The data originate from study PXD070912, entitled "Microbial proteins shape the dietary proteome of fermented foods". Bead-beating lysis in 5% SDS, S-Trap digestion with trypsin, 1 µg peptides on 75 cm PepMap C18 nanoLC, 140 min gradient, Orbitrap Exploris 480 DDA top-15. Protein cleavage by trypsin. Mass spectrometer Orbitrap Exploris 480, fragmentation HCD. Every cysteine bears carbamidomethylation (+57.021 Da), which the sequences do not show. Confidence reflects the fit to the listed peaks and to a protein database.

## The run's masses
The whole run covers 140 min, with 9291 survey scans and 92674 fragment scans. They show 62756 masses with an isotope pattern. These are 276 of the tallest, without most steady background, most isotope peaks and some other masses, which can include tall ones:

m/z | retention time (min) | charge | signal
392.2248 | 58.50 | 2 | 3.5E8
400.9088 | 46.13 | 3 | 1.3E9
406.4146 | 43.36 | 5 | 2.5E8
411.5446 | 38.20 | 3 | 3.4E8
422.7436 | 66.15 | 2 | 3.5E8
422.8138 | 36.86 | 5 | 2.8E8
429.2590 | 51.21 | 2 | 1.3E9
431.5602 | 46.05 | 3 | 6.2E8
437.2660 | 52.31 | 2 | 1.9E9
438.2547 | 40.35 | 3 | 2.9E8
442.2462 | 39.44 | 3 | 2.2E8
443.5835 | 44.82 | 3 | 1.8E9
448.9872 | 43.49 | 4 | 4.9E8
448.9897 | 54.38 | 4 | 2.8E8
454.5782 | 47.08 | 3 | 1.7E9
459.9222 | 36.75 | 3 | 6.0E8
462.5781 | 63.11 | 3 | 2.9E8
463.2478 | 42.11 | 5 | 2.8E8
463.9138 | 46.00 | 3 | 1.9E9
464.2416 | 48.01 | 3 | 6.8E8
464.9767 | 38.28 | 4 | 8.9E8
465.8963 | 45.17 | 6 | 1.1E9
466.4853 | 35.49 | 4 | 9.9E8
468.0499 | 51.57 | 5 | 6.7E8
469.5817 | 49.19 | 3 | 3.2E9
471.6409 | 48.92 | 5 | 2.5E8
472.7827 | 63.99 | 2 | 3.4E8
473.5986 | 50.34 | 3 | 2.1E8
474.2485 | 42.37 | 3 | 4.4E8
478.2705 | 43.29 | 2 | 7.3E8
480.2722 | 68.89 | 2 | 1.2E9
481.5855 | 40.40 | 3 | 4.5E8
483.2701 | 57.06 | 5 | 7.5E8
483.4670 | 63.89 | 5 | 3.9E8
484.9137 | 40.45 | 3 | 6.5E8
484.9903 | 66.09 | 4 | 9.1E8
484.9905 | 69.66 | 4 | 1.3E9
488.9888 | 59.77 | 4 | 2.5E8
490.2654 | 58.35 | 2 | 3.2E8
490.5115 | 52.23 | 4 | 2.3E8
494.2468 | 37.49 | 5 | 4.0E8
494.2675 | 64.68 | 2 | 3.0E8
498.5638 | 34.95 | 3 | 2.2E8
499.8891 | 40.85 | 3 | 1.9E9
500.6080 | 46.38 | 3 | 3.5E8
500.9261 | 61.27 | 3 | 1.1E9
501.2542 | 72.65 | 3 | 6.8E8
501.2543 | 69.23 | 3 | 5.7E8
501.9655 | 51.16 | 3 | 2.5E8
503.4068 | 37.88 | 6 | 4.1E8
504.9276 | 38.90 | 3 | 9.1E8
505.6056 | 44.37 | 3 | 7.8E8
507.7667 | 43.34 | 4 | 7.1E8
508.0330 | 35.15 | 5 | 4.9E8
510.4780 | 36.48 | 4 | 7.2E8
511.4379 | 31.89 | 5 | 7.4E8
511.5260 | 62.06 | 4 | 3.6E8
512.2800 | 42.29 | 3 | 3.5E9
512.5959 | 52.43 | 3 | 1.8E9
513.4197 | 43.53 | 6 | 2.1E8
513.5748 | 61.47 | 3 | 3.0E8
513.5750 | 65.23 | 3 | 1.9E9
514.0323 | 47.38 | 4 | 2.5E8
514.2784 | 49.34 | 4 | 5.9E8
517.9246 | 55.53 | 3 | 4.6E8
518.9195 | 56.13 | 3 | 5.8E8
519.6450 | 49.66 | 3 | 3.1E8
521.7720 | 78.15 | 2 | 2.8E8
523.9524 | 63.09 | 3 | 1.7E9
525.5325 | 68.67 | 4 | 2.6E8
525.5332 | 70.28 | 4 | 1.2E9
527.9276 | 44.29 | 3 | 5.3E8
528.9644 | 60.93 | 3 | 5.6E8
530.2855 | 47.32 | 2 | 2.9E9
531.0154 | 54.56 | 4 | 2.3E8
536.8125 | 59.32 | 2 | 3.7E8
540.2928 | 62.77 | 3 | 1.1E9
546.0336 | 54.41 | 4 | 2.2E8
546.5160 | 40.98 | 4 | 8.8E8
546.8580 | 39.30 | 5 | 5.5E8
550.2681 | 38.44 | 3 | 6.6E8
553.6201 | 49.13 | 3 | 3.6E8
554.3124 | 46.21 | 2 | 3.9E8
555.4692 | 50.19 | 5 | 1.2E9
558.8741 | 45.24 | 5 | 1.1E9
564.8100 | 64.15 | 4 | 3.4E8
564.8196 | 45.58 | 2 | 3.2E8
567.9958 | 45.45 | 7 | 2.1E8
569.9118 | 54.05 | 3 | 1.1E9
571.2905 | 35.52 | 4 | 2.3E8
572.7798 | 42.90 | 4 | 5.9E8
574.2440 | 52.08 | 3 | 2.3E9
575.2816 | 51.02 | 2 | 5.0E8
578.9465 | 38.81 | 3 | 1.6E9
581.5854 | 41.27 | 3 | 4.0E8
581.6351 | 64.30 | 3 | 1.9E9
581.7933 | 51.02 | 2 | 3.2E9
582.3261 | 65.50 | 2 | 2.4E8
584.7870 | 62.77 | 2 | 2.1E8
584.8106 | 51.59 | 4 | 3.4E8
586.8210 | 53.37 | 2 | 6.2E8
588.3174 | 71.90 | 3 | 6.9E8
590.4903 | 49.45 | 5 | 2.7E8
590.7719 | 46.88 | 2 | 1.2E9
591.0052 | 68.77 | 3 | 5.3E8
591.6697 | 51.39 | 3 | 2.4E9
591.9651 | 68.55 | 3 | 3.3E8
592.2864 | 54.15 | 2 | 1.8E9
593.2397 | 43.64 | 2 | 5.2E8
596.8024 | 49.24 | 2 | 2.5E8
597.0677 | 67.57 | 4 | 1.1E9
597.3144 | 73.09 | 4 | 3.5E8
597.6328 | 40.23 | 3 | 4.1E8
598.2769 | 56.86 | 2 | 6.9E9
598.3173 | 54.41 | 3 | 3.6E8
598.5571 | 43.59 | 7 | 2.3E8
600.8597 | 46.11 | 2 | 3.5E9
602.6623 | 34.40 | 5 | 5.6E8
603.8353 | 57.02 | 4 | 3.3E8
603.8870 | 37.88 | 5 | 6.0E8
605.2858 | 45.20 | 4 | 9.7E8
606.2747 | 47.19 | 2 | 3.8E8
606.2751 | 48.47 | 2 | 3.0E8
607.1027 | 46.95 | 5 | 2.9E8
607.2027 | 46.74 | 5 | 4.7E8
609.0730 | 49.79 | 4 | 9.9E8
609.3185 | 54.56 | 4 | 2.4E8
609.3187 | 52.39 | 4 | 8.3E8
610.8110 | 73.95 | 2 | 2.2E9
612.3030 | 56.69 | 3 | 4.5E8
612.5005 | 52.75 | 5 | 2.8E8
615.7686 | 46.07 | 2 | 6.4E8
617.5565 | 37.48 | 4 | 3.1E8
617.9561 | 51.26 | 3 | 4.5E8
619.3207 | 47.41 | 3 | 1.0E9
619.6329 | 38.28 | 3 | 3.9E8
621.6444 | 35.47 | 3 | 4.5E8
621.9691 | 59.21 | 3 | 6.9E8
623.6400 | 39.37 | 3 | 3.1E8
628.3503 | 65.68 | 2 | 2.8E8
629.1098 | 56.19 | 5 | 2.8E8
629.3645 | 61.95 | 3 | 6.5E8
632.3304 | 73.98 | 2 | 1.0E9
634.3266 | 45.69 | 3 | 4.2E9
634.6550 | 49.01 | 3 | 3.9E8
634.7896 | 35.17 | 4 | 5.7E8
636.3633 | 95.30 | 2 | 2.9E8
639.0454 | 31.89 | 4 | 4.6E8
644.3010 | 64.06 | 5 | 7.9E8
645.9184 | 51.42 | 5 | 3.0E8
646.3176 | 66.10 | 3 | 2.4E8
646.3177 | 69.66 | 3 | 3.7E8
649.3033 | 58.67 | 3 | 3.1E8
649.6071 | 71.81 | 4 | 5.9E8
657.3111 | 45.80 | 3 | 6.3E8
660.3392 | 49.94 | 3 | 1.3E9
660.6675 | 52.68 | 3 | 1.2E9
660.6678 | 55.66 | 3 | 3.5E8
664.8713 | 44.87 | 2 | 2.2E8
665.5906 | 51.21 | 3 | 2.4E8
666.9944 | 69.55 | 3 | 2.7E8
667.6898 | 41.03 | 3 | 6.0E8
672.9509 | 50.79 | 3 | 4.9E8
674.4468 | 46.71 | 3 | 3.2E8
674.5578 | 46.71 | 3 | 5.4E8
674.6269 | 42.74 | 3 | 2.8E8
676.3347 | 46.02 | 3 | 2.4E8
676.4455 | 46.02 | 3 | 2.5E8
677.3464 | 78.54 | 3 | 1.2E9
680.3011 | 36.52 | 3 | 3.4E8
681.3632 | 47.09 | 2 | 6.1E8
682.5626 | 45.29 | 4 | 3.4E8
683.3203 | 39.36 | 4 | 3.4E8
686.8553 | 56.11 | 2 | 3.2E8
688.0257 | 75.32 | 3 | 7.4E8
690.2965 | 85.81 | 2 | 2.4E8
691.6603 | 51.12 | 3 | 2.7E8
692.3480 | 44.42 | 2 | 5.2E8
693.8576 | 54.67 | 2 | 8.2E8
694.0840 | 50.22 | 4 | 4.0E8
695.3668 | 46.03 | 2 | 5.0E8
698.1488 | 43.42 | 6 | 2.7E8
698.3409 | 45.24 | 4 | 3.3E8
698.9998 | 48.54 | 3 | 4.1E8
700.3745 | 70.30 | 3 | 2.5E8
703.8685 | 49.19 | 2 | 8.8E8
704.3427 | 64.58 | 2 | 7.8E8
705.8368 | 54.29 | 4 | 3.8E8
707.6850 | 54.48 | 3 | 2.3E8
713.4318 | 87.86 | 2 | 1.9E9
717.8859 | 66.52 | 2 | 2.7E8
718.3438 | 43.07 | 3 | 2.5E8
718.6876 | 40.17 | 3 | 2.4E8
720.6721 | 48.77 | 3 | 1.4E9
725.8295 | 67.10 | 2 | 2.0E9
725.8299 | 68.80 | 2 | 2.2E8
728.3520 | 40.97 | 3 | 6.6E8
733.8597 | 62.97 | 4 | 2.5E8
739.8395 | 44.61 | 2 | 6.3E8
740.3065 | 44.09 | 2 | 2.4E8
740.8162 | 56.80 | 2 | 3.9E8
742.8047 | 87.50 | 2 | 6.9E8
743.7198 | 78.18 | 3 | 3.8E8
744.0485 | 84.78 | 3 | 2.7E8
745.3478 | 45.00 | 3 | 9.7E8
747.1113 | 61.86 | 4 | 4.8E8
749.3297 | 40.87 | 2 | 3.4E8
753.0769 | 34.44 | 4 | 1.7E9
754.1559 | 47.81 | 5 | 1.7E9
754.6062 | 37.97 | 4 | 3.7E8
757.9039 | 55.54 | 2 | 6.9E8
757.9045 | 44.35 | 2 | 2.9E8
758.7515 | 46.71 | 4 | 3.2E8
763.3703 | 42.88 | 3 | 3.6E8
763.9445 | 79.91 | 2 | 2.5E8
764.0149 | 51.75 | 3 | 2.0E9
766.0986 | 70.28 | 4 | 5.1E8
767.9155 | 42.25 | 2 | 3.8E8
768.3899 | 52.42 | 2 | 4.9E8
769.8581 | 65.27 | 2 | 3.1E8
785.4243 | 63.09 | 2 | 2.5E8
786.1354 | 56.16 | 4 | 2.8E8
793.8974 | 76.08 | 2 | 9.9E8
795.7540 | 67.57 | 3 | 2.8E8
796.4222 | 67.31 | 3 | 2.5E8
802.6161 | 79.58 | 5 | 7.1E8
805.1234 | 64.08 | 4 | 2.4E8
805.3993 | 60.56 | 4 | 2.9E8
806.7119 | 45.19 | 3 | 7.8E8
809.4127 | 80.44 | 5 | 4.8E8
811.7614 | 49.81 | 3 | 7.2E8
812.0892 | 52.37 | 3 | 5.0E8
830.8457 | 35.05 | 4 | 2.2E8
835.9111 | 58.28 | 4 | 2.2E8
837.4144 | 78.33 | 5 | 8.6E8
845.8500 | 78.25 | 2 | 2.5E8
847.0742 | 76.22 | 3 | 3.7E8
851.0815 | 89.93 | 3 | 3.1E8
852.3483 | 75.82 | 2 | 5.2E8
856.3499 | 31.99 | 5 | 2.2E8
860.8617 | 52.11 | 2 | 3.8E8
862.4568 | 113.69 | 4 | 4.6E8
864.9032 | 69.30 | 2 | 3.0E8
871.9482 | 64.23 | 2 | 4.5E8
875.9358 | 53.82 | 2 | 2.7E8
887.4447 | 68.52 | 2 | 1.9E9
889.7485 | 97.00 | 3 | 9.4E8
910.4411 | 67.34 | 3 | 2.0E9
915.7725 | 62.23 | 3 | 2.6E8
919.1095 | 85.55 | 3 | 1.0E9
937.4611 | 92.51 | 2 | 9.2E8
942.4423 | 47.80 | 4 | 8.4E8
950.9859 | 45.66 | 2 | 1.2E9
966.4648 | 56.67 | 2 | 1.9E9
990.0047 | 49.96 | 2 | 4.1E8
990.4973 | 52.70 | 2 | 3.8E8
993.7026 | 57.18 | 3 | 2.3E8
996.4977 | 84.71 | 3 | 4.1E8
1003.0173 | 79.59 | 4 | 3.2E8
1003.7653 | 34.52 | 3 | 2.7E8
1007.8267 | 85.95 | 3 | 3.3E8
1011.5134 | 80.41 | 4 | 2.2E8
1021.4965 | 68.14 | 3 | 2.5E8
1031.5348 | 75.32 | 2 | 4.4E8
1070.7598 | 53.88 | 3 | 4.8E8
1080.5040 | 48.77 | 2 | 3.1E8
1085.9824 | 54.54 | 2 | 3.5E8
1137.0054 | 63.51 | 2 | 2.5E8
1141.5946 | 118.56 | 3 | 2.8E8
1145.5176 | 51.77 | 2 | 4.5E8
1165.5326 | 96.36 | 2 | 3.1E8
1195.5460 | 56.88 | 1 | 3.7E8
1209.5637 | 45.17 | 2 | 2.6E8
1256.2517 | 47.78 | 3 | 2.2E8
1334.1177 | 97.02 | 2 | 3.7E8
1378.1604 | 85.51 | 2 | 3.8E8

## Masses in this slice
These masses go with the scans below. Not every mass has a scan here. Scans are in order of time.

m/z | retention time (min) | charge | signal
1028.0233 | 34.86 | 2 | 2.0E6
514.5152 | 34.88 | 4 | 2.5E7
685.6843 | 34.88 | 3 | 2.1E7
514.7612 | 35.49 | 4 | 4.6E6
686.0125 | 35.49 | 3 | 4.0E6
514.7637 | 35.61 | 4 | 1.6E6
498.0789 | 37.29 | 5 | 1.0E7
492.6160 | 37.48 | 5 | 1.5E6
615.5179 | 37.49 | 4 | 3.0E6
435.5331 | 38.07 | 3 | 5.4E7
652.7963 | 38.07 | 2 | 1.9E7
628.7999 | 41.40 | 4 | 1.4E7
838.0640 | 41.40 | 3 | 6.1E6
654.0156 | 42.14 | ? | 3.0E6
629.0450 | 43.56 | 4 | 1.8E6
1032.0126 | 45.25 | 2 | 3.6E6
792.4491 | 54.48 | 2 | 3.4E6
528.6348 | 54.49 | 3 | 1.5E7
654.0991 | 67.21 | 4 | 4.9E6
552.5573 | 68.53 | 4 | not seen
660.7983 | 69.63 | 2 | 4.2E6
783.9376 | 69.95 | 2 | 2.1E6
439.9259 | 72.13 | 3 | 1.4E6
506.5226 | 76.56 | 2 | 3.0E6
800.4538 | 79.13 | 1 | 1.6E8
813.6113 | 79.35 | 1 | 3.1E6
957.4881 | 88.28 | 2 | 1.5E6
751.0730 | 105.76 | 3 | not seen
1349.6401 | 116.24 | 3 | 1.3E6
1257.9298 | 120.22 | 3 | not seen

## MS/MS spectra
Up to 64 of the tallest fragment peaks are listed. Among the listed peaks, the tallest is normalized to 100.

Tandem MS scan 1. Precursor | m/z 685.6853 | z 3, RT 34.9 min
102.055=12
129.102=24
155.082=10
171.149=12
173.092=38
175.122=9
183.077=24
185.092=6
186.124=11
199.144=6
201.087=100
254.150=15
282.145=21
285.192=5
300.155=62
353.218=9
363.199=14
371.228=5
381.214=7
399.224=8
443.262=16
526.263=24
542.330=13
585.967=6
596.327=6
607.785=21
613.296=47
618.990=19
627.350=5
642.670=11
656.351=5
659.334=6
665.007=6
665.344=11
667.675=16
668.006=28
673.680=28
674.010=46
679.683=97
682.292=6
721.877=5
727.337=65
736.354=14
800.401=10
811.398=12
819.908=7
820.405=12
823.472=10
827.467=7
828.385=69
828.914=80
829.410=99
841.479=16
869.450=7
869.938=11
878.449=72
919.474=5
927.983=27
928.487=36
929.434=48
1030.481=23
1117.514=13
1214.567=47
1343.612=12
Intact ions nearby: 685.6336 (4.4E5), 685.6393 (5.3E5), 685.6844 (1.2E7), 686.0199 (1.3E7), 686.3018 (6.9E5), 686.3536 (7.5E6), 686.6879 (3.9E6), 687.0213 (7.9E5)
Rank 1: EAVVGKKEPSTTTNSYSTR (99%)
Assignments: 175.122 is y1, 363.199 is y3, 526.263 is y4, 613.296 is y5, 727.337 is y6, 828.385 is y7, 929.434 is y8, 1030.481 is y9, 1117.514 is y10, 1214.567 is y11, 607.785 is y11^2+, 1343.612 is y12, 736.354 is y13^2+, 800.401 is y14^2+, 828.914 is y15^2+, 878.449 is y16^2+, 585.967 is y16^3+, 927.983 is y17^2+, 618.990 is y17^3+, 642.670 is y18^3+, 201.087 is b2, 300.155 is b3, 399.224 is b4, 841.479 is b8, 721.877 is b14^2+, 819.908 is y15-H2O^2+, 820.405 is y15-NH3^2+, 869.450 is y16-H2O^2+, 869.938 is y16-NH3^2+, 919.474 is y17-NH3^2+, 183.077 is b2-H2O, 282.145 is b3-H2O, 381.214 is b4-H2O, 823.472 is b8-H2O, 102.055 is a1, 173.092 is a2, 371.228 is a4, 679.683 is prec-H2O^3+, 171.149 is VV-CO internal, 185.092 is PS internal, 186.124 is GK internal, 199.144 is VV internal, 285.192 is VGK internal, 443.262 is GKKE internal, 829.410 is y15^2+ iso1, 928.487 is y17^2+ iso1

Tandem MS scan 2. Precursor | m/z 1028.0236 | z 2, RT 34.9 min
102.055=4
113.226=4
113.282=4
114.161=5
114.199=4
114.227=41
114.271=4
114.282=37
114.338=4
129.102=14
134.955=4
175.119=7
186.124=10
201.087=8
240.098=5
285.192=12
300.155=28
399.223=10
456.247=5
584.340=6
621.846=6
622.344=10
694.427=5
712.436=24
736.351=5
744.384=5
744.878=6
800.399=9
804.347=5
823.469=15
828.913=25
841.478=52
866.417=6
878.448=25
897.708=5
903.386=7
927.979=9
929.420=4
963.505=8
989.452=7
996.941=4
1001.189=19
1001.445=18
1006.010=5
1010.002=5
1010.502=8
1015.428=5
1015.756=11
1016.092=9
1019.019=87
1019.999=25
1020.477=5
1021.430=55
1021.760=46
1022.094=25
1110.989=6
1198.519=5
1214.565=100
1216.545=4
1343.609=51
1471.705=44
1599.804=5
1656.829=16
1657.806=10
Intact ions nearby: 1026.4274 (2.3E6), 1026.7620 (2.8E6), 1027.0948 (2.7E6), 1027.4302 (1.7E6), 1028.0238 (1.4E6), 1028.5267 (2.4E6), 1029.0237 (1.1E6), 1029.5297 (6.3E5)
The same neutral mass as scan 1, at another charge and at about the same time. The peaks in common include that scan's y1, y11, y12, y13^2+, y14^2+, y15^2+, y16^2+ and y17^2+.
Rank 1: EAVVGKKEPSTTTNSYSTR (99%)
Assignments: 175.119 is y1, 1214.565 is y11, 1343.609 is y12, 1471.705 is y13, 736.351 is y13^2+, 1599.804 is y14, 800.399 is y14^2+, 1656.829 is y15, 828.913 is y15^2+, 878.448 is y16^2+, 927.979 is y17^2+, 963.505 is y18^2+, 201.087 is b2, 300.155 is b3, 399.223 is b4, 456.247 is b5, 584.340 is b6, 712.436 is b7, 841.478 is b8, 694.427 is b7-H2O, 823.469 is b8-H2O, 102.055 is a1, 1019.019 is prec-H2O^2+, 186.124 is GK internal, 285.192 is VGK internal

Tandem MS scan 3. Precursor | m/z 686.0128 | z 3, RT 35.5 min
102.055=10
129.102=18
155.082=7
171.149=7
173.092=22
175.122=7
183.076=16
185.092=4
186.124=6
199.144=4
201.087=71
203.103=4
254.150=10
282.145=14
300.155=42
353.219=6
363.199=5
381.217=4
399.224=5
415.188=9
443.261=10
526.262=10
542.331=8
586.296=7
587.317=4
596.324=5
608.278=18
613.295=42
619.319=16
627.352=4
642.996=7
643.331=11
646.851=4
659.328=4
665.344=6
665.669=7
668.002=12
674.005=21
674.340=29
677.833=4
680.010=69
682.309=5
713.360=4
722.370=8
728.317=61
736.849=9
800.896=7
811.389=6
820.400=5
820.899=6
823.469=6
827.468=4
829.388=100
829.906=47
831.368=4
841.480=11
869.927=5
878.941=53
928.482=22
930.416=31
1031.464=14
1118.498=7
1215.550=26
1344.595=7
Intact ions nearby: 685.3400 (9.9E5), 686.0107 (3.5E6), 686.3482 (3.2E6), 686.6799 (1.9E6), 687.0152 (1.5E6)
Against scan 1, the neutral mass is about 0.98 Da heavier. The peaks in common include that scan's b2, b3, b4, b8, y3, y4 and y5. Shifted by that mass, divided by the ion's charge: scan 1's b14^2+ to 722.370, y6 to 728.317, y8 to 930.416, y9 to 1031.464, y10 to 1118.498.
Rank 1: EAVVGKKEPSTTTN[Deamidated]SYSTR (99%)
Assignments: 363.199 is y3, 526.262 is y4, 613.295 is y5, 728.317 is y6, 415.188 is y7^2+, 930.416 is y8, 1031.464 is y9, 1118.498 is y10, 1215.550 is y11, 608.278 is y11^2+, 1344.595 is y12, 736.849 is y13^2+, 800.896 is y14^2+, 878.941 is y16^2+, 586.296 is y16^3+, 928.482 is y17^2+, 619.319 is y17^3+, 642.996 is y18^3+, 201.087 is b2, 300.155 is b3, 399.224 is b4, 841.480 is b8, 722.370 is b14^2+, 820.400 is y15-H2O^2+, 820.899 is y15-NH3^2+, 869.927 is y16-H2O^2+, 183.076 is b2-H2O, 282.145 is b3-H2O, 381.217 is b4-H2O, 823.469 is b8-H2O, 713.360 is b14-H2O^2+, 102.055 is a1, 173.092 is a2, 680.010 is prec-H2O^3+, 171.149 is VV-CO internal, 185.092 is PS internal, 186.124 is GK internal, 199.144 is VV internal, 203.103 is TT internal, 443.261 is GKKE internal, 643.331 is y18^3+ iso1

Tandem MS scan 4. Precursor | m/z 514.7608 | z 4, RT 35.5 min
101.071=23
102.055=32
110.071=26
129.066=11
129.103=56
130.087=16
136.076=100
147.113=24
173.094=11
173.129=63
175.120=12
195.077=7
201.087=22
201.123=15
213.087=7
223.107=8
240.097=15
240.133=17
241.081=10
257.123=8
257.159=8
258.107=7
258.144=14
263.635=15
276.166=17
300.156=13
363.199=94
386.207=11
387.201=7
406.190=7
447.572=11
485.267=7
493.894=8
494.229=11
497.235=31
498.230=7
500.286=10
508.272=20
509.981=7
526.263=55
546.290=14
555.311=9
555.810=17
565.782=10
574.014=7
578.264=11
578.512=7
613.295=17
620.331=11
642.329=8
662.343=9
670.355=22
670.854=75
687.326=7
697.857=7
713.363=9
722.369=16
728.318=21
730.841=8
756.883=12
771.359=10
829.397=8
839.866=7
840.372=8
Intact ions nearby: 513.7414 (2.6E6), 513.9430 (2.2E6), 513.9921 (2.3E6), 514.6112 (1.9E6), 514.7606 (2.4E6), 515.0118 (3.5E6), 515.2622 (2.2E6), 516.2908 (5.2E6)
Same neutral mass as scan 3, in a different charge state and at about the same time. The peaks in common include that scan's b2, b3, b14^2+, y3, y4, y5 and y6.
Rank 1: EAVVGKKEPSTTTN[Deamidated]SYSTR (98%)
Assignments: 175.120 is y1, 276.166 is y2, 363.199 is y3, 526.263 is y4, 263.635 is y4^2+, 613.295 is y5, 728.318 is y6, 829.397 is y15^2+, 201.087 is b2, 300.156 is b3, 722.369 is b14^2+, 713.363 is b14-H2O^2+, 756.883 is b15-H2O^2+, 102.055 is a1, 173.094 is a2, 136.076 is immonium Y

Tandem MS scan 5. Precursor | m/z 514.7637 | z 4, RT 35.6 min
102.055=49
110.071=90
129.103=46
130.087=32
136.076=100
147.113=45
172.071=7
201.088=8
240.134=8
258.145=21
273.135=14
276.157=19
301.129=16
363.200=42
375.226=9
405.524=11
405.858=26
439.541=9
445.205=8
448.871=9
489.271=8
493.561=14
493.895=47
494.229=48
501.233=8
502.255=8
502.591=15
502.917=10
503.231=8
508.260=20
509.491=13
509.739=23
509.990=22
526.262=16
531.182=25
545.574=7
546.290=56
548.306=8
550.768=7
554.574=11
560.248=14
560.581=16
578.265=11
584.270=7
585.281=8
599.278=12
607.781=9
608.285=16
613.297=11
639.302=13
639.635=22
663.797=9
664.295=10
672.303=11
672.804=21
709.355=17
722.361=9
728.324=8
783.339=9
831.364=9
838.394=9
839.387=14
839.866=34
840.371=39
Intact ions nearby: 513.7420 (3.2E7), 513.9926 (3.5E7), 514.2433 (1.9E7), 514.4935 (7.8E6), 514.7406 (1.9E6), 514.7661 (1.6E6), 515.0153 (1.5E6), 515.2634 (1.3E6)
Same neutral mass as scan 3, at another charge and at about the same time. Shared peaks include that scan's b2, b14^2+, y3, y4, y5, y6 and y11^2+.
Rank 1: EAVVGKKEPSTTTN[Deamidated]SYSTR (65%); or EAVVGKKEPSTTTNSYSTR selected as M+1 (10%)
Deamidation and a 13C precursor both add about 1 Da.
Assignments, assuming the first: 363.200 is y3, 526.262 is y4, 613.297 is y5, 728.324 is y6, 608.285 is y11^2+, 672.804 is y12^2+, 201.088 is b2, 722.361 is b14^2+, 508.260 is y4-H2O, 599.278 is y11-H2O^2+, 663.797 is y12-H2O^2+, 664.295 is y12-NH3^2+, 102.055 is a1, 136.076 is immonium Y

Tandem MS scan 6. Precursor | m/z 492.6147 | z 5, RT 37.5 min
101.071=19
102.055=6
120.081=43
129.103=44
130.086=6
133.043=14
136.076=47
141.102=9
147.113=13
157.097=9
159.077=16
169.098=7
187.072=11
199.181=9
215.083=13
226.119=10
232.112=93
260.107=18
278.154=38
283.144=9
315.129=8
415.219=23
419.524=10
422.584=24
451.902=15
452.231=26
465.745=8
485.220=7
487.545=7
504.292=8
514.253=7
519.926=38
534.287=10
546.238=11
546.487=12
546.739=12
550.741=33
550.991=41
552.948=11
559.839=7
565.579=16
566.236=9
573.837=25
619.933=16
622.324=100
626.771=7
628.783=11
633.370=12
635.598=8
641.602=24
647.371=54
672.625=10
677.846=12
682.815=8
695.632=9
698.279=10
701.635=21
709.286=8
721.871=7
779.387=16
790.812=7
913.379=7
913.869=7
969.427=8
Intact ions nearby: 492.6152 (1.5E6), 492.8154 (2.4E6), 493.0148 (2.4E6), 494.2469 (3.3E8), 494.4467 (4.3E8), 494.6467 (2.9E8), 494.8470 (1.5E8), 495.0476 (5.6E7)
Rank 1: CVPSGTYGNKHECPCYRDMK (90%)
Assignments: 147.113 is y1, 278.154 is y2, 969.427 is y7, 485.220 is y7^2+, 698.279 is y10^2+, 565.579 is y13^3+, 619.933 is y14^3+, 672.625 is y16^3+, 701.635 is y17^3+, 260.107 is b2, 129.103 is y1-H2O, 130.086 is y1-NH3, 133.043 is a1, 232.112 is a2, 102.055 is immonium E, 136.076 is immonium Y

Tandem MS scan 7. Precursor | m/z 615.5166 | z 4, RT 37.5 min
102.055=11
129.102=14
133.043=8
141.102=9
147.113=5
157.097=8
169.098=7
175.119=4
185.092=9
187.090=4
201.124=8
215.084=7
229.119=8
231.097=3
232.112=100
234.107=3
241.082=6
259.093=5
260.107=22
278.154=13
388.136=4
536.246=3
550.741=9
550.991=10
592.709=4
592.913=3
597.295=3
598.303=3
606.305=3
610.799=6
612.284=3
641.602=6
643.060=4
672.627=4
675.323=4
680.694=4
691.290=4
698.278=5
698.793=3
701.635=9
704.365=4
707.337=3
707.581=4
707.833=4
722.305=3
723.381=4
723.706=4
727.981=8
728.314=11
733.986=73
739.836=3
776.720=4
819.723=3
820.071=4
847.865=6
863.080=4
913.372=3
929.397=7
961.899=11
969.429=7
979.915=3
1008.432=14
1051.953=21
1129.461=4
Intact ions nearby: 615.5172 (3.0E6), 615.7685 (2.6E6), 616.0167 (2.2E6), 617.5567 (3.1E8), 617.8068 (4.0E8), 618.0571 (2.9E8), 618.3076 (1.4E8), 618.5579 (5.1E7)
Same neutral mass as scan 6, in a different charge state and at about the same time. Recurring here: scan 6's b2, y1, y2, y7, y10^2+, y16^3+ and y17^3+.
Rank 1: CVPSGTYGNKHECPCYRDMK (99%)
Assignments: 147.113 is y1, 278.154 is y2, 969.429 is y7, 1129.461 is y8, 698.278 is y10^2+, 847.865 is y13^2+, 929.397 is y14^2+, 979.915 is y15^2+, 1008.432 is y16^2+, 672.627 is y16^3+, 1051.953 is y17^2+, 701.635 is y17^3+, 733.986 is y18^3+, 550.741 is y18^4+, 260.107 is b2, 129.102 is y1-H2O, 133.043 is a1, 232.112 is a2, 157.097 is PS-CO internal, 185.092 is PS internal, 102.055 is immonium E, 550.991 is y18^4+ iso1

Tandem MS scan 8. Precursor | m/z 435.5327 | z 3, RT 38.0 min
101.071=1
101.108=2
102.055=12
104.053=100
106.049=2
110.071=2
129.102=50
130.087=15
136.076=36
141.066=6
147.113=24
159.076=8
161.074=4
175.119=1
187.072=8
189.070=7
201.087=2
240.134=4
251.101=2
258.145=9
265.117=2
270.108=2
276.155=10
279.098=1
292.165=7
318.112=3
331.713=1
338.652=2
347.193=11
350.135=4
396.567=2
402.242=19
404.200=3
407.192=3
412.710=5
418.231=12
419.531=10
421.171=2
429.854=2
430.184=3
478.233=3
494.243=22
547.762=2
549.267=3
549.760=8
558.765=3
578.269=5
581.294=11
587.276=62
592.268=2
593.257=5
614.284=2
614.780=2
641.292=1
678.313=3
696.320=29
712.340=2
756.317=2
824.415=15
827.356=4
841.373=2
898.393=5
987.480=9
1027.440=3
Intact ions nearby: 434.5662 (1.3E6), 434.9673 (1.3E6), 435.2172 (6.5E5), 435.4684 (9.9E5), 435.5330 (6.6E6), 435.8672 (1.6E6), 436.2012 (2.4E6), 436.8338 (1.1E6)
Rank 1: MGEYKDYAAEK (99%)
Assignments: 147.113 is y1, 276.155 is y2, 347.193 is y3, 418.231 is y4, 581.294 is y5, 696.320 is y6, 824.415 is y7, 412.710 is y7^2+, 987.480 is y8, 494.243 is y8^2+, 558.765 is y9^2+, 587.276 is y10^2+, 189.070 is b2, 318.112 is b3, 129.102 is y1-H2O, 130.087 is y1-NH3, 258.145 is y2-H2O, 678.313 is y6-H2O, 404.200 is y7-NH3^2+, 549.760 is y9-H2O^2+, 578.269 is y10-H2O^2+, 161.074 is a2, 429.854 is prec-NH3^3+, 159.076 is GE-CO internal, 187.072 is GE internal, 201.087 is AE internal, 251.101 is DY-CO internal, 279.098 is DY internal, 292.165 is YK internal, 350.135 is GEY internal, 407.192 is YKD internal, 421.171 is DYAA internal, 478.233 is GEYK internal, 101.108 is immonium K, 102.055 is immonium E, 104.053 is immonium M, 136.076 is immonium Y

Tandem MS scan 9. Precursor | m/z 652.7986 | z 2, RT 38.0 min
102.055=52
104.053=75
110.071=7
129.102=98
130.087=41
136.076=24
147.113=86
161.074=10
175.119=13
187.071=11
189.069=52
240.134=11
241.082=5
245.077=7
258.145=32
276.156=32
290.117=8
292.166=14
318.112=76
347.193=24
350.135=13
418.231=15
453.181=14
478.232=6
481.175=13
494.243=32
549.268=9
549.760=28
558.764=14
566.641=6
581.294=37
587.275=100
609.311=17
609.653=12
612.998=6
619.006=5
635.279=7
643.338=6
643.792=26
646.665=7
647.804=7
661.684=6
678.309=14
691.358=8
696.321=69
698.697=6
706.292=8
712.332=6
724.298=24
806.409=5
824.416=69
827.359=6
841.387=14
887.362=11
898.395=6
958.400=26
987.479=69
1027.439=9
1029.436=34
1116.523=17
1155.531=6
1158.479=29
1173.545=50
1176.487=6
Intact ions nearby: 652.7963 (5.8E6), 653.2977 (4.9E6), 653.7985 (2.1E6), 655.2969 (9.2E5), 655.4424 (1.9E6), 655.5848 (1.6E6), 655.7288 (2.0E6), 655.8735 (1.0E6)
Same neutral mass as scan 8, in a different charge state and at about the same time. The peaks in common include scan 8's y4, y5, y6, y7, y8, y8^2+, y9^2+ and y10^2+.
Rank 1: MGEYKDYAAEK (99%)
Assignments: 147.113 is y1, 276.156 is y2, 347.193 is y3, 418.231 is y4, 581.294 is y5, 696.321 is y6, 824.416 is y7, 987.479 is y8, 494.243 is y8^2+, 1116.523 is y9, 558.764 is y9^2+, 1173.545 is y10, 587.275 is y10^2+, 189.069 is b2, 318.112 is b3, 481.175 is b4, 724.298 is b6, 887.362 is b7, 958.400 is b8, 1029.436 is b9, 1158.479 is b10, 129.102 is y1-H2O, 130.087 is y1-NH3, 258.145 is y2-H2O, 678.309 is y6-H2O, 806.409 is y7-H2O, 549.760 is y9-H2O^2+, 1155.531 is y10-H2O, 706.292 is b6-H2O, 161.074 is a2, 290.117 is a3, 453.181 is a4, 643.792 is prec-H2O^2+, 187.071 is GE internal, 292.166 is YK internal, 350.135 is GEY internal, 478.232 is GEYK internal, 102.055 is immonium E, 104.053 is immonium M, 136.076 is immonium Y

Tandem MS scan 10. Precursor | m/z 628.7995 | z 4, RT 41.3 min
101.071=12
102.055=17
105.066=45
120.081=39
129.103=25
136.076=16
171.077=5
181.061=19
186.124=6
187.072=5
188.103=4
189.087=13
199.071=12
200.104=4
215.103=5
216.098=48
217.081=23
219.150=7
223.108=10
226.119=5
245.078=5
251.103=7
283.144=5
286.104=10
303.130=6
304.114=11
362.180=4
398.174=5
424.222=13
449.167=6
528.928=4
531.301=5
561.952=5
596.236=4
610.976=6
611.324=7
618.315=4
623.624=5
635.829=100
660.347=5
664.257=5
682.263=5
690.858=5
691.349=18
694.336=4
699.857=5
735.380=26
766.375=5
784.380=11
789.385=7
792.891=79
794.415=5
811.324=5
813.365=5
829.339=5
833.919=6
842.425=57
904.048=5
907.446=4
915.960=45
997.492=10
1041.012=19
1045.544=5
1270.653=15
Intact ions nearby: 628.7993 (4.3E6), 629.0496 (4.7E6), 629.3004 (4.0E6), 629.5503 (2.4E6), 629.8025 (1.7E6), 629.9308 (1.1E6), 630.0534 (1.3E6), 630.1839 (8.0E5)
Rank 1: SQSESYFVDAQPQQKEEGNKGR (99%)
Assignments: 531.301 is y5, 660.347 is y6, 789.385 is y7, 1045.544 is y9, 1270.653 is y11, 635.829 is y11^2+, 424.222 is y11^3+, 699.857 is y12^2+, 735.380 is y13^2+, 792.891 is y14^2+, 528.928 is y14^3+, 842.425 is y15^2+, 561.952 is y15^3+, 915.960 is y16^2+, 610.976 is y16^3+, 997.492 is y17^2+, 1041.012 is y18^2+, 694.336 is y18^3+, 216.098 is b2, 303.130 is b3, 682.263 is b6, 829.339 is b7, 690.858 is y12-H2O^2+, 691.349 is y12-NH3^2+, 784.380 is y14-NH3^2+, 833.919 is y15-NH3^2+, 907.446 is y16-NH3^2+, 199.071 is b2-NH3, 286.104 is b3-NH3, 664.257 is b6-H2O, 811.324 is b7-H2O, 188.103 is a2, 186.124 is KG internal, 187.072 is DA internal, 189.087 is SE-CO internal, 200.104 is AQ internal, 215.103 is VD internal, 217.081 is SE internal, 223.108 is SY-CO internal, 226.119 is QP internal, 251.103 is SY internal, 304.114 is SES internal, 398.174 is SYF internal, 101.071 is immonium Q, 102.055 is immonium E, 120.081 is immonium F, 136.076 is immonium Y

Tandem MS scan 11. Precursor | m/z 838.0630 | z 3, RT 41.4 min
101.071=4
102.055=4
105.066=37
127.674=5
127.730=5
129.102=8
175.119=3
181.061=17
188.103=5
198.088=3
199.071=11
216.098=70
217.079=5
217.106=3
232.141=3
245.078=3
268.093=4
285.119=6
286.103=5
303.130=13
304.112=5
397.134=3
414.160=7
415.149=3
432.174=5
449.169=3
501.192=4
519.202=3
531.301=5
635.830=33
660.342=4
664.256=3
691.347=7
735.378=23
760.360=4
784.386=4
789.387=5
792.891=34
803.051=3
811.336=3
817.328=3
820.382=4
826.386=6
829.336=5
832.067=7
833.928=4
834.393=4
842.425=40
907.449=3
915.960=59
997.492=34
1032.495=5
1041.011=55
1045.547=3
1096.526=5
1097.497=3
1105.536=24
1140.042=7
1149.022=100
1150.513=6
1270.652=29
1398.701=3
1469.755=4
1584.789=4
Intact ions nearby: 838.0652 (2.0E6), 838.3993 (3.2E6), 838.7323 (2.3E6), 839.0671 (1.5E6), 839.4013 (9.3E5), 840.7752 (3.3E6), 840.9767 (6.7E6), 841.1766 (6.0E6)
Same neutral mass as scan 10, in a different charge state and at about the same time. The peaks in common include that scan's y11, y11^2+, y13^2+, y14^2+, y15^2+, y16^2+, y17^2+ and y18^2+.
Rank 1: SQSESYFVDAQPQQKEEGNKGR (99%)
Assignments: 175.119 is y1, 232.141 is y2, 531.301 is y5, 660.342 is y6, 789.387 is y7, 1045.547 is y9, 1270.652 is y11, 635.830 is y11^2+, 1398.701 is y12, 1469.755 is y13, 735.378 is y13^2+, 1584.789 is y14, 792.891 is y14^2+, 842.425 is y15^2+, 915.960 is y16^2+, 997.492 is y17^2+, 1041.011 is y18^2+, 1105.536 is y19^2+, 216.098 is b2, 303.130 is b3, 432.174 is b4, 519.202 is b5, 829.336 is b7, 691.347 is y12-NH3^2+, 907.449 is y16-NH3^2+, 1032.495 is y18-NH3^2+, 1096.526 is y19-H2O^2+, 1140.042 is y20-H2O^2+, 198.088 is b2-H2O, 199.071 is b2-NH3, 285.119 is b3-H2O, 286.103 is b3-NH3, 414.160 is b4-H2O, 415.149 is b4-NH3, 501.192 is b5-H2O, 664.256 is b6-H2O, 188.103 is a2, 832.067 is prec-H2O^3+, 304.112 is SES internal, 101.071 is immonium Q, 102.055 is immonium E

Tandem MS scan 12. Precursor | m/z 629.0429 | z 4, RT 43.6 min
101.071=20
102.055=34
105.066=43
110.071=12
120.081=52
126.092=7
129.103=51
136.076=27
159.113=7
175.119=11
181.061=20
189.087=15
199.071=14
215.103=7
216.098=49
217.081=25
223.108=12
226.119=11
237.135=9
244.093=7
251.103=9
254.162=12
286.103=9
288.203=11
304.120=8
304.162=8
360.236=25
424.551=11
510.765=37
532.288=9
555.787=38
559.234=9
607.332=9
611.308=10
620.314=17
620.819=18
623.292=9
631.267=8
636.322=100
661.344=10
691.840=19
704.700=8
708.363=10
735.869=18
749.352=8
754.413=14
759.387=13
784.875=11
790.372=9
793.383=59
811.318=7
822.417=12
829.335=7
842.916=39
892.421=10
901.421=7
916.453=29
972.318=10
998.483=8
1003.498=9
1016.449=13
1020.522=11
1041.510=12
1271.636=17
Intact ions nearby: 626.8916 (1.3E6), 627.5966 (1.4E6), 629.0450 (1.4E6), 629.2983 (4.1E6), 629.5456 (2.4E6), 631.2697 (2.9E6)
Relative to scan 10, this peptide measures about 0.97 Da heavier. Recurring here: that scan's b2 and b7. Shifted by that mass, divided by the ion's charge: scan 10's y7 to 790.372, y11 to 1271.636, y11^2+ to 636.322, y11^3+ to 424.551, y13^2+ to 735.869.
Rank 1: SQSESYFVDAQPQQKEEGN[Deamidated]KGR (98%)
Assignments: 175.119 is y1, 360.236 is y3, 532.288 is y5, 790.372 is y7, 1271.636 is y11, 636.322 is y11^2+, 424.551 is y11^3+, 735.869 is y13^2+, 793.383 is y14^2+, 842.916 is y15^2+, 916.453 is y16^2+, 611.308 is y16^3+, 216.098 is b2, 829.335 is b7, 691.840 is y12-NH3^2+, 784.875 is y14-NH3^2+, 199.071 is b2-NH3, 286.103 is b3-NH3, 189.087 is SE-CO internal, 215.103 is VD internal, 217.081 is SE internal, 223.108 is SY-CO internal, 226.119 is QP internal, 251.103 is SY internal, 101.071 is immonium Q, 102.055 is immonium E, 120.081 is immonium F, 136.076 is immonium Y

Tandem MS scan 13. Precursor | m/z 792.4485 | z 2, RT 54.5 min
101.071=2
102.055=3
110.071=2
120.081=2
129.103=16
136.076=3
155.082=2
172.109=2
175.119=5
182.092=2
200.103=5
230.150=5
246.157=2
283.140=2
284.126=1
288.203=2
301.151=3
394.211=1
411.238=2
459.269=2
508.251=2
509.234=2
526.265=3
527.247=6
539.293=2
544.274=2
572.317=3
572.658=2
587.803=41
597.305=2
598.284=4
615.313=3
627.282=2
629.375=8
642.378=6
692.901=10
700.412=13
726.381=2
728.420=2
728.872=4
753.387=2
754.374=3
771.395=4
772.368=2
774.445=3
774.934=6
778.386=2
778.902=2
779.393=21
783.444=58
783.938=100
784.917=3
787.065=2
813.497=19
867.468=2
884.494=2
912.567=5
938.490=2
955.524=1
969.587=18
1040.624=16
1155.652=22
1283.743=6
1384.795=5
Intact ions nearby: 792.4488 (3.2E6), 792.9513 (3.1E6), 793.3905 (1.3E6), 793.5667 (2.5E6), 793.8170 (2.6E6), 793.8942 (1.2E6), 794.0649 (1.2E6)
Rank 1: QATKDAGVIAGLNVAR (99%)
Assignments: 175.119 is y1, 246.157 is y2, 459.269 is y4, 629.375 is y6, 700.412 is y7, 813.497 is y8, 912.567 is y9, 969.587 is y10, 1040.624 is y11, 1155.652 is y12, 1283.743 is y13, 642.378 is y13^2+, 1384.795 is y14, 692.901 is y14^2+, 728.420 is y15^2+, 200.103 is b2, 301.151 is b3, 544.274 is b5, 615.313 is b6, 771.395 is b8, 884.494 is b9, 955.524 is b10, 182.092 is b2-H2O, 283.140 is b3-H2O, 284.126 is b3-NH3, 411.238 is b4-H2O, 526.265 is b5-H2O, 527.247 is b5-NH3, 597.305 is b6-H2O, 598.284 is b6-NH3, 753.387 is b8-H2O, 754.374 is b8-NH3, 867.468 is b9-NH3, 938.490 is b10-NH3, 101.071 is a1, 172.109 is a2, 783.444 is prec-H2O^2+, 783.938 is prec-NH3^2+, 230.150 is TK internal

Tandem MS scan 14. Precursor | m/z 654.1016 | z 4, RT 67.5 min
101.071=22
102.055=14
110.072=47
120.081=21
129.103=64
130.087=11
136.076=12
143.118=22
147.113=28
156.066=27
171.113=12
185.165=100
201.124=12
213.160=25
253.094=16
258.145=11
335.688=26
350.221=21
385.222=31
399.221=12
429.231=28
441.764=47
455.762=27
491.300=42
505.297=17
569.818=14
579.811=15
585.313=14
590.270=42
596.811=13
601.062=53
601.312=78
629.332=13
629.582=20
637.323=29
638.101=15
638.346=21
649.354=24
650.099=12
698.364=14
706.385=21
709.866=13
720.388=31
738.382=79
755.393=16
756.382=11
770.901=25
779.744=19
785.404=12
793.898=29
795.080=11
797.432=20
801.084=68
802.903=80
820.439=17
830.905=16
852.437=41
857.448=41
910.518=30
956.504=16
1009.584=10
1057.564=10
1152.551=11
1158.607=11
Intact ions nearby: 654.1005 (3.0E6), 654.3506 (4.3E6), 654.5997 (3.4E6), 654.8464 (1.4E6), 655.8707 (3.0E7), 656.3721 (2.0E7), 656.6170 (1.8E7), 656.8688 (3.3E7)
Rank 1: unknown

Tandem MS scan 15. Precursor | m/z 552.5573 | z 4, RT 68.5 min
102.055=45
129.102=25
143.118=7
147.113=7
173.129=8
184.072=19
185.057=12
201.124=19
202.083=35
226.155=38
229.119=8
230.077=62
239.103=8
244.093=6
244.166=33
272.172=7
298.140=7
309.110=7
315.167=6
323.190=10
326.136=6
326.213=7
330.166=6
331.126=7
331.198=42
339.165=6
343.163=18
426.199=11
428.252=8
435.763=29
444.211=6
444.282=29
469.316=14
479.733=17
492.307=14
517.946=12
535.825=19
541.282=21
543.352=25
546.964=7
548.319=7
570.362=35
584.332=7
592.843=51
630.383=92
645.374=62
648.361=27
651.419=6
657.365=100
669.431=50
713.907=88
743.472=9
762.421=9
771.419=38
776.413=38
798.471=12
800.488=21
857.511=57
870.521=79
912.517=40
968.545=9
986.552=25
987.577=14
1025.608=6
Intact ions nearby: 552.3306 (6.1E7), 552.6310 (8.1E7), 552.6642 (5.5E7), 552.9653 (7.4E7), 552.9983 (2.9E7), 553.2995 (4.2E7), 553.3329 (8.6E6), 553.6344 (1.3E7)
Rank 1: no peptide assigned

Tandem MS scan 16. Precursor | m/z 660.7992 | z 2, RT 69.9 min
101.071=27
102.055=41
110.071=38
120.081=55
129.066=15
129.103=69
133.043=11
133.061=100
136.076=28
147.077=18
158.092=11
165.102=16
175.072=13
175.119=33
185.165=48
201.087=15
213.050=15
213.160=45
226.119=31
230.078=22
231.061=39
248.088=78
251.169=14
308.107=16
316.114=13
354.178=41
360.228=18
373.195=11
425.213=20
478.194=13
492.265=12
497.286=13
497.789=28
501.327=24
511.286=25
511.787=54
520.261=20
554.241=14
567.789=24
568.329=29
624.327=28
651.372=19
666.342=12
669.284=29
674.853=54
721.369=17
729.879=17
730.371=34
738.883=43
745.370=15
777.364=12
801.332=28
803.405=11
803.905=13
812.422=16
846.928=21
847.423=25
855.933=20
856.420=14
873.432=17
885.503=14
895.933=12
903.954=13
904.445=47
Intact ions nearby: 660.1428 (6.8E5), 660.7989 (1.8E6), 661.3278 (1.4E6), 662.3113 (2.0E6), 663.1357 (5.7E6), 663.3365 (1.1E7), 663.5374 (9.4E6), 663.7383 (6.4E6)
Rank 1: LVFCPQQAEDN (99%)
Assignments: 133.061 is y1, 248.088 is y2, 801.332 is y7, 213.160 is b2, 360.228 is b3, 520.261 is b4, 745.370 is b6, 873.432 is b7, 230.078 is y2-H2O, 231.061 is y2-NH3, 185.165 is a2, 492.265 is a4, 316.114 is AED internal, 354.178 is PQQ internal, 425.213 is PQQA internal, 669.284 is PQQAED internal, 101.071 is immonium Q, 102.055 is immonium E, 120.081 is immonium F, 133.043 is immonium C(cam)

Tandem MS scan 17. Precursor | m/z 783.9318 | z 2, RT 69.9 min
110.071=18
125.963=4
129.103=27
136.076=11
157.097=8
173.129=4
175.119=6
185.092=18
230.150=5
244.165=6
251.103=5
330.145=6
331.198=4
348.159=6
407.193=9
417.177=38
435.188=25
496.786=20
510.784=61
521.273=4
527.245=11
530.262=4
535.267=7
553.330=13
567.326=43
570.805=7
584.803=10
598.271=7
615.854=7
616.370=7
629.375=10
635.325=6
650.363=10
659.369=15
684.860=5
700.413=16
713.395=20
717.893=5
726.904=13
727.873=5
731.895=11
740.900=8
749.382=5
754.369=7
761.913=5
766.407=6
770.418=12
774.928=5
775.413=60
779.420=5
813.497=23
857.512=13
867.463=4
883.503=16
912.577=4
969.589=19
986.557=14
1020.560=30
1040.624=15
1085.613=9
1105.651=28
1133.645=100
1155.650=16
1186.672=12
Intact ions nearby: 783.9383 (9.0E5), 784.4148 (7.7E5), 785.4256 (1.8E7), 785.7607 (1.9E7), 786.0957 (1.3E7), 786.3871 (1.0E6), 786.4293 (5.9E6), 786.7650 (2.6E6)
Relative to scan 13, the neutral mass is about 17.03 Da lighter. Recurring here: scan 13's y1, y6, y7, y8, y9, y10, y11 and y12. Moved by the same mass: scan 13's b5 to 527.245, b8 to 754.369, b9 to 867.463.
Rank 1: [Gln->pyro-Glu]-QATKDAGVIAGLNVAR (99%)
Assignments: 175.119 is y1, 629.375 is y6, 700.413 is y7, 813.497 is y8, 912.577 is y9, 969.589 is y10, 1040.624 is y11, 1155.650 is y12, 527.245 is b5, 754.369 is b8, 867.463 is b9, 774.928 is prec-H2O^2+, 775.413 is prec-NH3^2+

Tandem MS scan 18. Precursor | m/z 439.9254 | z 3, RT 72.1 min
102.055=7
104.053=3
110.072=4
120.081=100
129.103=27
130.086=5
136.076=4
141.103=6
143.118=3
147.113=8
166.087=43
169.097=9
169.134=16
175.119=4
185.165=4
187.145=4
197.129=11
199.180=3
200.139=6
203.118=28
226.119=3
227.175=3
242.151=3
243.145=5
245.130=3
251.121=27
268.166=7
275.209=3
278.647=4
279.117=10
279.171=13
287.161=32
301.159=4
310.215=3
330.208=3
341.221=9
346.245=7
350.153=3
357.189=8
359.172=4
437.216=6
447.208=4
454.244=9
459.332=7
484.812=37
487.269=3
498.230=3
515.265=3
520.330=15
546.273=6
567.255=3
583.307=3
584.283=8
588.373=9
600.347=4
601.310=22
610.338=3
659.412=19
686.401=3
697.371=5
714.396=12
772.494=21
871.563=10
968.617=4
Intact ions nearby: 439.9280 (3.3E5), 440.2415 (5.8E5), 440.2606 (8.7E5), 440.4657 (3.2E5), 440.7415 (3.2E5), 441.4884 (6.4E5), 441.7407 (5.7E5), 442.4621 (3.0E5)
Rank 1: FMAPVLAEIAKK (99%)
Assignments: 147.113 is y1, 275.209 is y2, 346.245 is y3, 459.332 is y4, 588.373 is y5, 659.412 is y6, 330.208 is y6^2+, 772.494 is y7, 871.563 is y8, 968.617 is y9, 484.812 is y9^2+, 520.330 is y10^2+, 279.117 is b2, 350.153 is b3, 447.208 is b4, 546.273 is b5, 129.103 is y1-H2O, 130.086 is y1-NH3, 251.121 is a2, 141.103 is AP-CO internal, 169.097 is AP internal, 169.134 is PV-CO internal, 197.129 is PV internal, 200.139 is AK internal, 268.166 is APV internal, 310.215 is PVL internal, 102.055 is immonium E, 104.053 is immonium M, 120.081 is immonium F

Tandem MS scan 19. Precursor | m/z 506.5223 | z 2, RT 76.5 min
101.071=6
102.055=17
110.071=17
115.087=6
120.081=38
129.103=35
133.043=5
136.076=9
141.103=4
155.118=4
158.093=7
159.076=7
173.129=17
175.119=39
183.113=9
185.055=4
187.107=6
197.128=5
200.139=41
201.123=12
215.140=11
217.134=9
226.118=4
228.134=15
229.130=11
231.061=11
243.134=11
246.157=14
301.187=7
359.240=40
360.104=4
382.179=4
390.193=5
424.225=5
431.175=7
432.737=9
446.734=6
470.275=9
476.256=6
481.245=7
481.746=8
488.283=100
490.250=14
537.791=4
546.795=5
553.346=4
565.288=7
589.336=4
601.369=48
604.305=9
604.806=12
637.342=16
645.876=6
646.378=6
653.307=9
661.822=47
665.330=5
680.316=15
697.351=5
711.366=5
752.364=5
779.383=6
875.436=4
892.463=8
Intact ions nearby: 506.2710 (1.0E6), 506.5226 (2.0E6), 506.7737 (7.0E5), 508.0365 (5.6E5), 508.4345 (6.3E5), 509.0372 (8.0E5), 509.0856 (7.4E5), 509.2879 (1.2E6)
Rank 1: no reliable match

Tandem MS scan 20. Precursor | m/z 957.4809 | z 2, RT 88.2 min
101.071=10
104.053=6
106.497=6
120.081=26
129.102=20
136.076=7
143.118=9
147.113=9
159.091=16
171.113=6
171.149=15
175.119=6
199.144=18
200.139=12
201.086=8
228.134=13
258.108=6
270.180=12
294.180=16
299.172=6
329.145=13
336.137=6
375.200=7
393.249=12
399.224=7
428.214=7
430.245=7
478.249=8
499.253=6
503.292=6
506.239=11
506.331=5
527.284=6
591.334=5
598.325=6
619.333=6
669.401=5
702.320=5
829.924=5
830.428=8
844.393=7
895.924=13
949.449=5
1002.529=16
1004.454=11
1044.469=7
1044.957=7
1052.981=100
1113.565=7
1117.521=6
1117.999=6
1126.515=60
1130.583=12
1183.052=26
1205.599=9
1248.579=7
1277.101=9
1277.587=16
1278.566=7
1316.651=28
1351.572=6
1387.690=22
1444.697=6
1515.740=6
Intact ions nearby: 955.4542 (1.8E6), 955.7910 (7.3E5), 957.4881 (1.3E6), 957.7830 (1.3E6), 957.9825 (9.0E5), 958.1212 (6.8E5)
Rank 1: VVAEQAGEQGFEYIVFK (99%)
Assignments: 147.113 is y1, 294.180 is y2, 393.249 is y3, 506.331 is y4, 669.401 is y5, 1002.529 is y8, 1130.583 is y9, 1316.651 is y11, 1387.690 is y12, 1515.740 is y13, 199.144 is b2, 270.180 is b3, 399.224 is b4, 527.284 is b5, 598.325 is b6, 129.102 is y1-H2O, 1113.565 is y9-NH3, 171.149 is a2, 258.108 is AGE internal, 329.145 is AEQ internal, 428.214 is VAEQ internal, 101.071 is immonium Q, 120.081 is immonium F, 136.076 is immonium Y

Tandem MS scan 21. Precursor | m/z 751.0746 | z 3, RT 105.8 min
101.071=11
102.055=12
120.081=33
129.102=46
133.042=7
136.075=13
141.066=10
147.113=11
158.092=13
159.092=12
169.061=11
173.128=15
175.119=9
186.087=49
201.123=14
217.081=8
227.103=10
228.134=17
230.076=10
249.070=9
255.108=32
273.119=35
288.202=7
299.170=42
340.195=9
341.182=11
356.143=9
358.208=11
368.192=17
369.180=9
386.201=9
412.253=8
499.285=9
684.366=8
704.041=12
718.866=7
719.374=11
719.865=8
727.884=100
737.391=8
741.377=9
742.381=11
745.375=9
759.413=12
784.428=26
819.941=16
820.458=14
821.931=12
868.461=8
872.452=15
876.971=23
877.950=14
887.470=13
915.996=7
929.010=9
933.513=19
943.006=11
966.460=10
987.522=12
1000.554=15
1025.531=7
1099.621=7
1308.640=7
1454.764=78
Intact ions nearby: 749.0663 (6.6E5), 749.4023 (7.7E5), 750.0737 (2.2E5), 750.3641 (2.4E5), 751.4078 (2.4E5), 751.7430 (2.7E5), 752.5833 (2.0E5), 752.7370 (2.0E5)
Rank 1: ANSLLNALPEEVIQHTFNLK (99%)
Assignments: 147.113 is y1, 759.413 is y6, 887.470 is y7, 1000.554 is y8, 1099.621 is y9, 1454.764 is y12, 727.884 is y12^2+, 784.428 is y13^2+, 819.941 is y14^2+, 876.971 is y15^2+, 933.513 is y16^2+, 186.087 is b2, 273.119 is b3, 386.201 is b4, 499.285 is b5, 684.366 is b7, 129.102 is y1-H2O, 742.381 is y6-NH3, 719.374 is y12-NH3^2+, 868.461 is y15-NH3^2+, 169.061 is b2-NH3, 255.108 is b3-H2O, 368.192 is b4-H2O, 369.180 is b4-NH3, 158.092 is a2, 358.208 is a4, 173.128 is SL-CO internal, 201.123 is SL internal, 227.103 is PE internal, 228.134 is LN internal, 299.170 is LNA internal, 356.143 is PEE internal, 412.253 is LLNA internal, 101.071 is immonium Q, 102.055 is immonium E, 120.081 is immonium F

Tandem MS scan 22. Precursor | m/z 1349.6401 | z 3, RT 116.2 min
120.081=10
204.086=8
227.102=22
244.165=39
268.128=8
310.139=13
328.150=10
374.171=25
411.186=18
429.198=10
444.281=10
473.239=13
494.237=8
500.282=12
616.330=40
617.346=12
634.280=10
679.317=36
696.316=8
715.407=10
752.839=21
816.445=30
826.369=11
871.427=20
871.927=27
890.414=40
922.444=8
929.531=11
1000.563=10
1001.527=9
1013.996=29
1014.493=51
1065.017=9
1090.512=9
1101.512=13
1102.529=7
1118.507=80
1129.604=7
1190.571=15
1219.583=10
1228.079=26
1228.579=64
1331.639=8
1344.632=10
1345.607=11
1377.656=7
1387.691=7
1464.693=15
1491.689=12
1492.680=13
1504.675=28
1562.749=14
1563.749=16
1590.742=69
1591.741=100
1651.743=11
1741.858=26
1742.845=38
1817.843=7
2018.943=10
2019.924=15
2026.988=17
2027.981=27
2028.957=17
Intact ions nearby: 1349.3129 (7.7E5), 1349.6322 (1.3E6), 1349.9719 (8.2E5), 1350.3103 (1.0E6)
Rank 1: PSYTNAPQEIYIQQGSGIFGMIFPGCPSTFEEPQQK (60%)
Assignments: 500.282 is y4, 1190.571 is y10, 1504.675 is y13, 752.839 is y13^2+, 1651.743 is y14, 826.369 is y14^2+, 1742.845 is y31^2+, 634.280 is b6, 1101.512 is b10, 1377.656 is b12, 1464.693 is y26-H2O^2+, 1817.843 is b17-NH3, 120.081 is immonium F

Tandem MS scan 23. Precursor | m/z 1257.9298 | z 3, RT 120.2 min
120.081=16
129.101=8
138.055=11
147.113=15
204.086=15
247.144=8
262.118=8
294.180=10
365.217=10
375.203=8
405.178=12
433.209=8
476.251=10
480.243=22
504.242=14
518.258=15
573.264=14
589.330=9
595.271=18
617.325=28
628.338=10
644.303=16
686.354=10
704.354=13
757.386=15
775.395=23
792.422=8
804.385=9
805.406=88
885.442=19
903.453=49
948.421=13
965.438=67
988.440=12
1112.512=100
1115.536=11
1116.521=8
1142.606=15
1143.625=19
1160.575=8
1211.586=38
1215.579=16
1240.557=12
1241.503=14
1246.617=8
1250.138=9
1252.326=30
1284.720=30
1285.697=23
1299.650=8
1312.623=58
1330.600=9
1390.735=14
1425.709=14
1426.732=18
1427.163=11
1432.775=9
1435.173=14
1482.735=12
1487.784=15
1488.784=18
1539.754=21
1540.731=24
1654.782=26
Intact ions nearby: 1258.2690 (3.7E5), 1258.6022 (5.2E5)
Rank 1: VFADALSAQPDALNTFNDNLDGGLTVFCPLDDAFK (99%)
Assignments: 147.113 is y1, 294.180 is y2, 365.217 is y3, 480.243 is y4, 595.271 is y5, 805.406 is y7, 965.438 is y8, 1112.512 is y9, 1211.586 is y10, 1312.623 is y11, 1425.709 is y12, 1482.735 is y13, 1539.754 is y14, 1654.782 is y15, 1435.173 is y26^2+, 247.144 is b2, 433.209 is b4, 504.242 is b5, 617.325 is b6, 704.354 is b7, 775.395 is b8, 903.453 is b9, 1115.536 is b11, 1299.650 is b13, 129.101 is y1-H2O, 948.421 is y8-NH3, 686.354 is b7-H2O, 757.386 is b8-H2O, 885.442 is b9-H2O, 476.251 is a5, 589.330 is a6, 262.118 is FN internal, 405.178 is FADA internal, 120.081 is immonium F

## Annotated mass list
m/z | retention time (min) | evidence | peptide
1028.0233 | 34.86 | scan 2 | EAVVGKKEPSTTTNSYSTR
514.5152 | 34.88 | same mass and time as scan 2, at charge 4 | EAVVGKKEPSTTTNSYSTR
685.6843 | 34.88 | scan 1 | EAVVGKKEPSTTTNSYSTR
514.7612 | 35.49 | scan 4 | EAVVGKKEPSTTTN[Deamidated]SYSTR
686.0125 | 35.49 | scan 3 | EAVVGKKEPSTTTN[Deamidated]SYSTR
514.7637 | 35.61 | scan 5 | EAVVGKKEPSTTTN[Deamidated]SYSTR (uncertain)
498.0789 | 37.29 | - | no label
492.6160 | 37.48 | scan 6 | CVPSGTYGNKHECPCYRDMK
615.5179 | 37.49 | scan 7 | CVPSGTYGNKHECPCYRDMK
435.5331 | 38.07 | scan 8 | MGEYKDYAAEK
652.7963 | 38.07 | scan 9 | MGEYKDYAAEK
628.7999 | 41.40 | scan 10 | SQSESYFVDAQPQQKEEGNKGR
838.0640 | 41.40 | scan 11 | SQSESYFVDAQPQQKEEGNKGR
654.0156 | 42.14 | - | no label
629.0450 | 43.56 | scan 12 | SQSESYFVDAQPQQKEEGN[Deamidated]KGR
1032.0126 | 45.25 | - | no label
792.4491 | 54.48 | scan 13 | QATKDAGVIAGLNVAR
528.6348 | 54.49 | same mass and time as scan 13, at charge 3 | QATKDAGVIAGLNVAR
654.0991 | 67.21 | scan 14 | no label
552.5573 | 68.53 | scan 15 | no label
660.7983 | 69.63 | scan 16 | LVFCPQQAEDN
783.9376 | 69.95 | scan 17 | [Gln->pyro-Glu]-QATKDAGVIAGLNVAR
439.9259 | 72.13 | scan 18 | FMAPVLAEIAKK
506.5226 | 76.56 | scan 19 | no label
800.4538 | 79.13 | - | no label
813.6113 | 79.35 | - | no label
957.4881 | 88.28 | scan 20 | VVAEQAGEQGFEYIVFK
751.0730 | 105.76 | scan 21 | ANSLLNALPEEVIQHTFNLK
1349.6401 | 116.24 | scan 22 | PSYTNAPQEIYIQQGSGIFGMIFPGCPSTFEEPQQK (uncertain)
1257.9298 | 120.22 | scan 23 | VFADALSAQPDALNTFNDNLDGGLTVFCPLDDAFK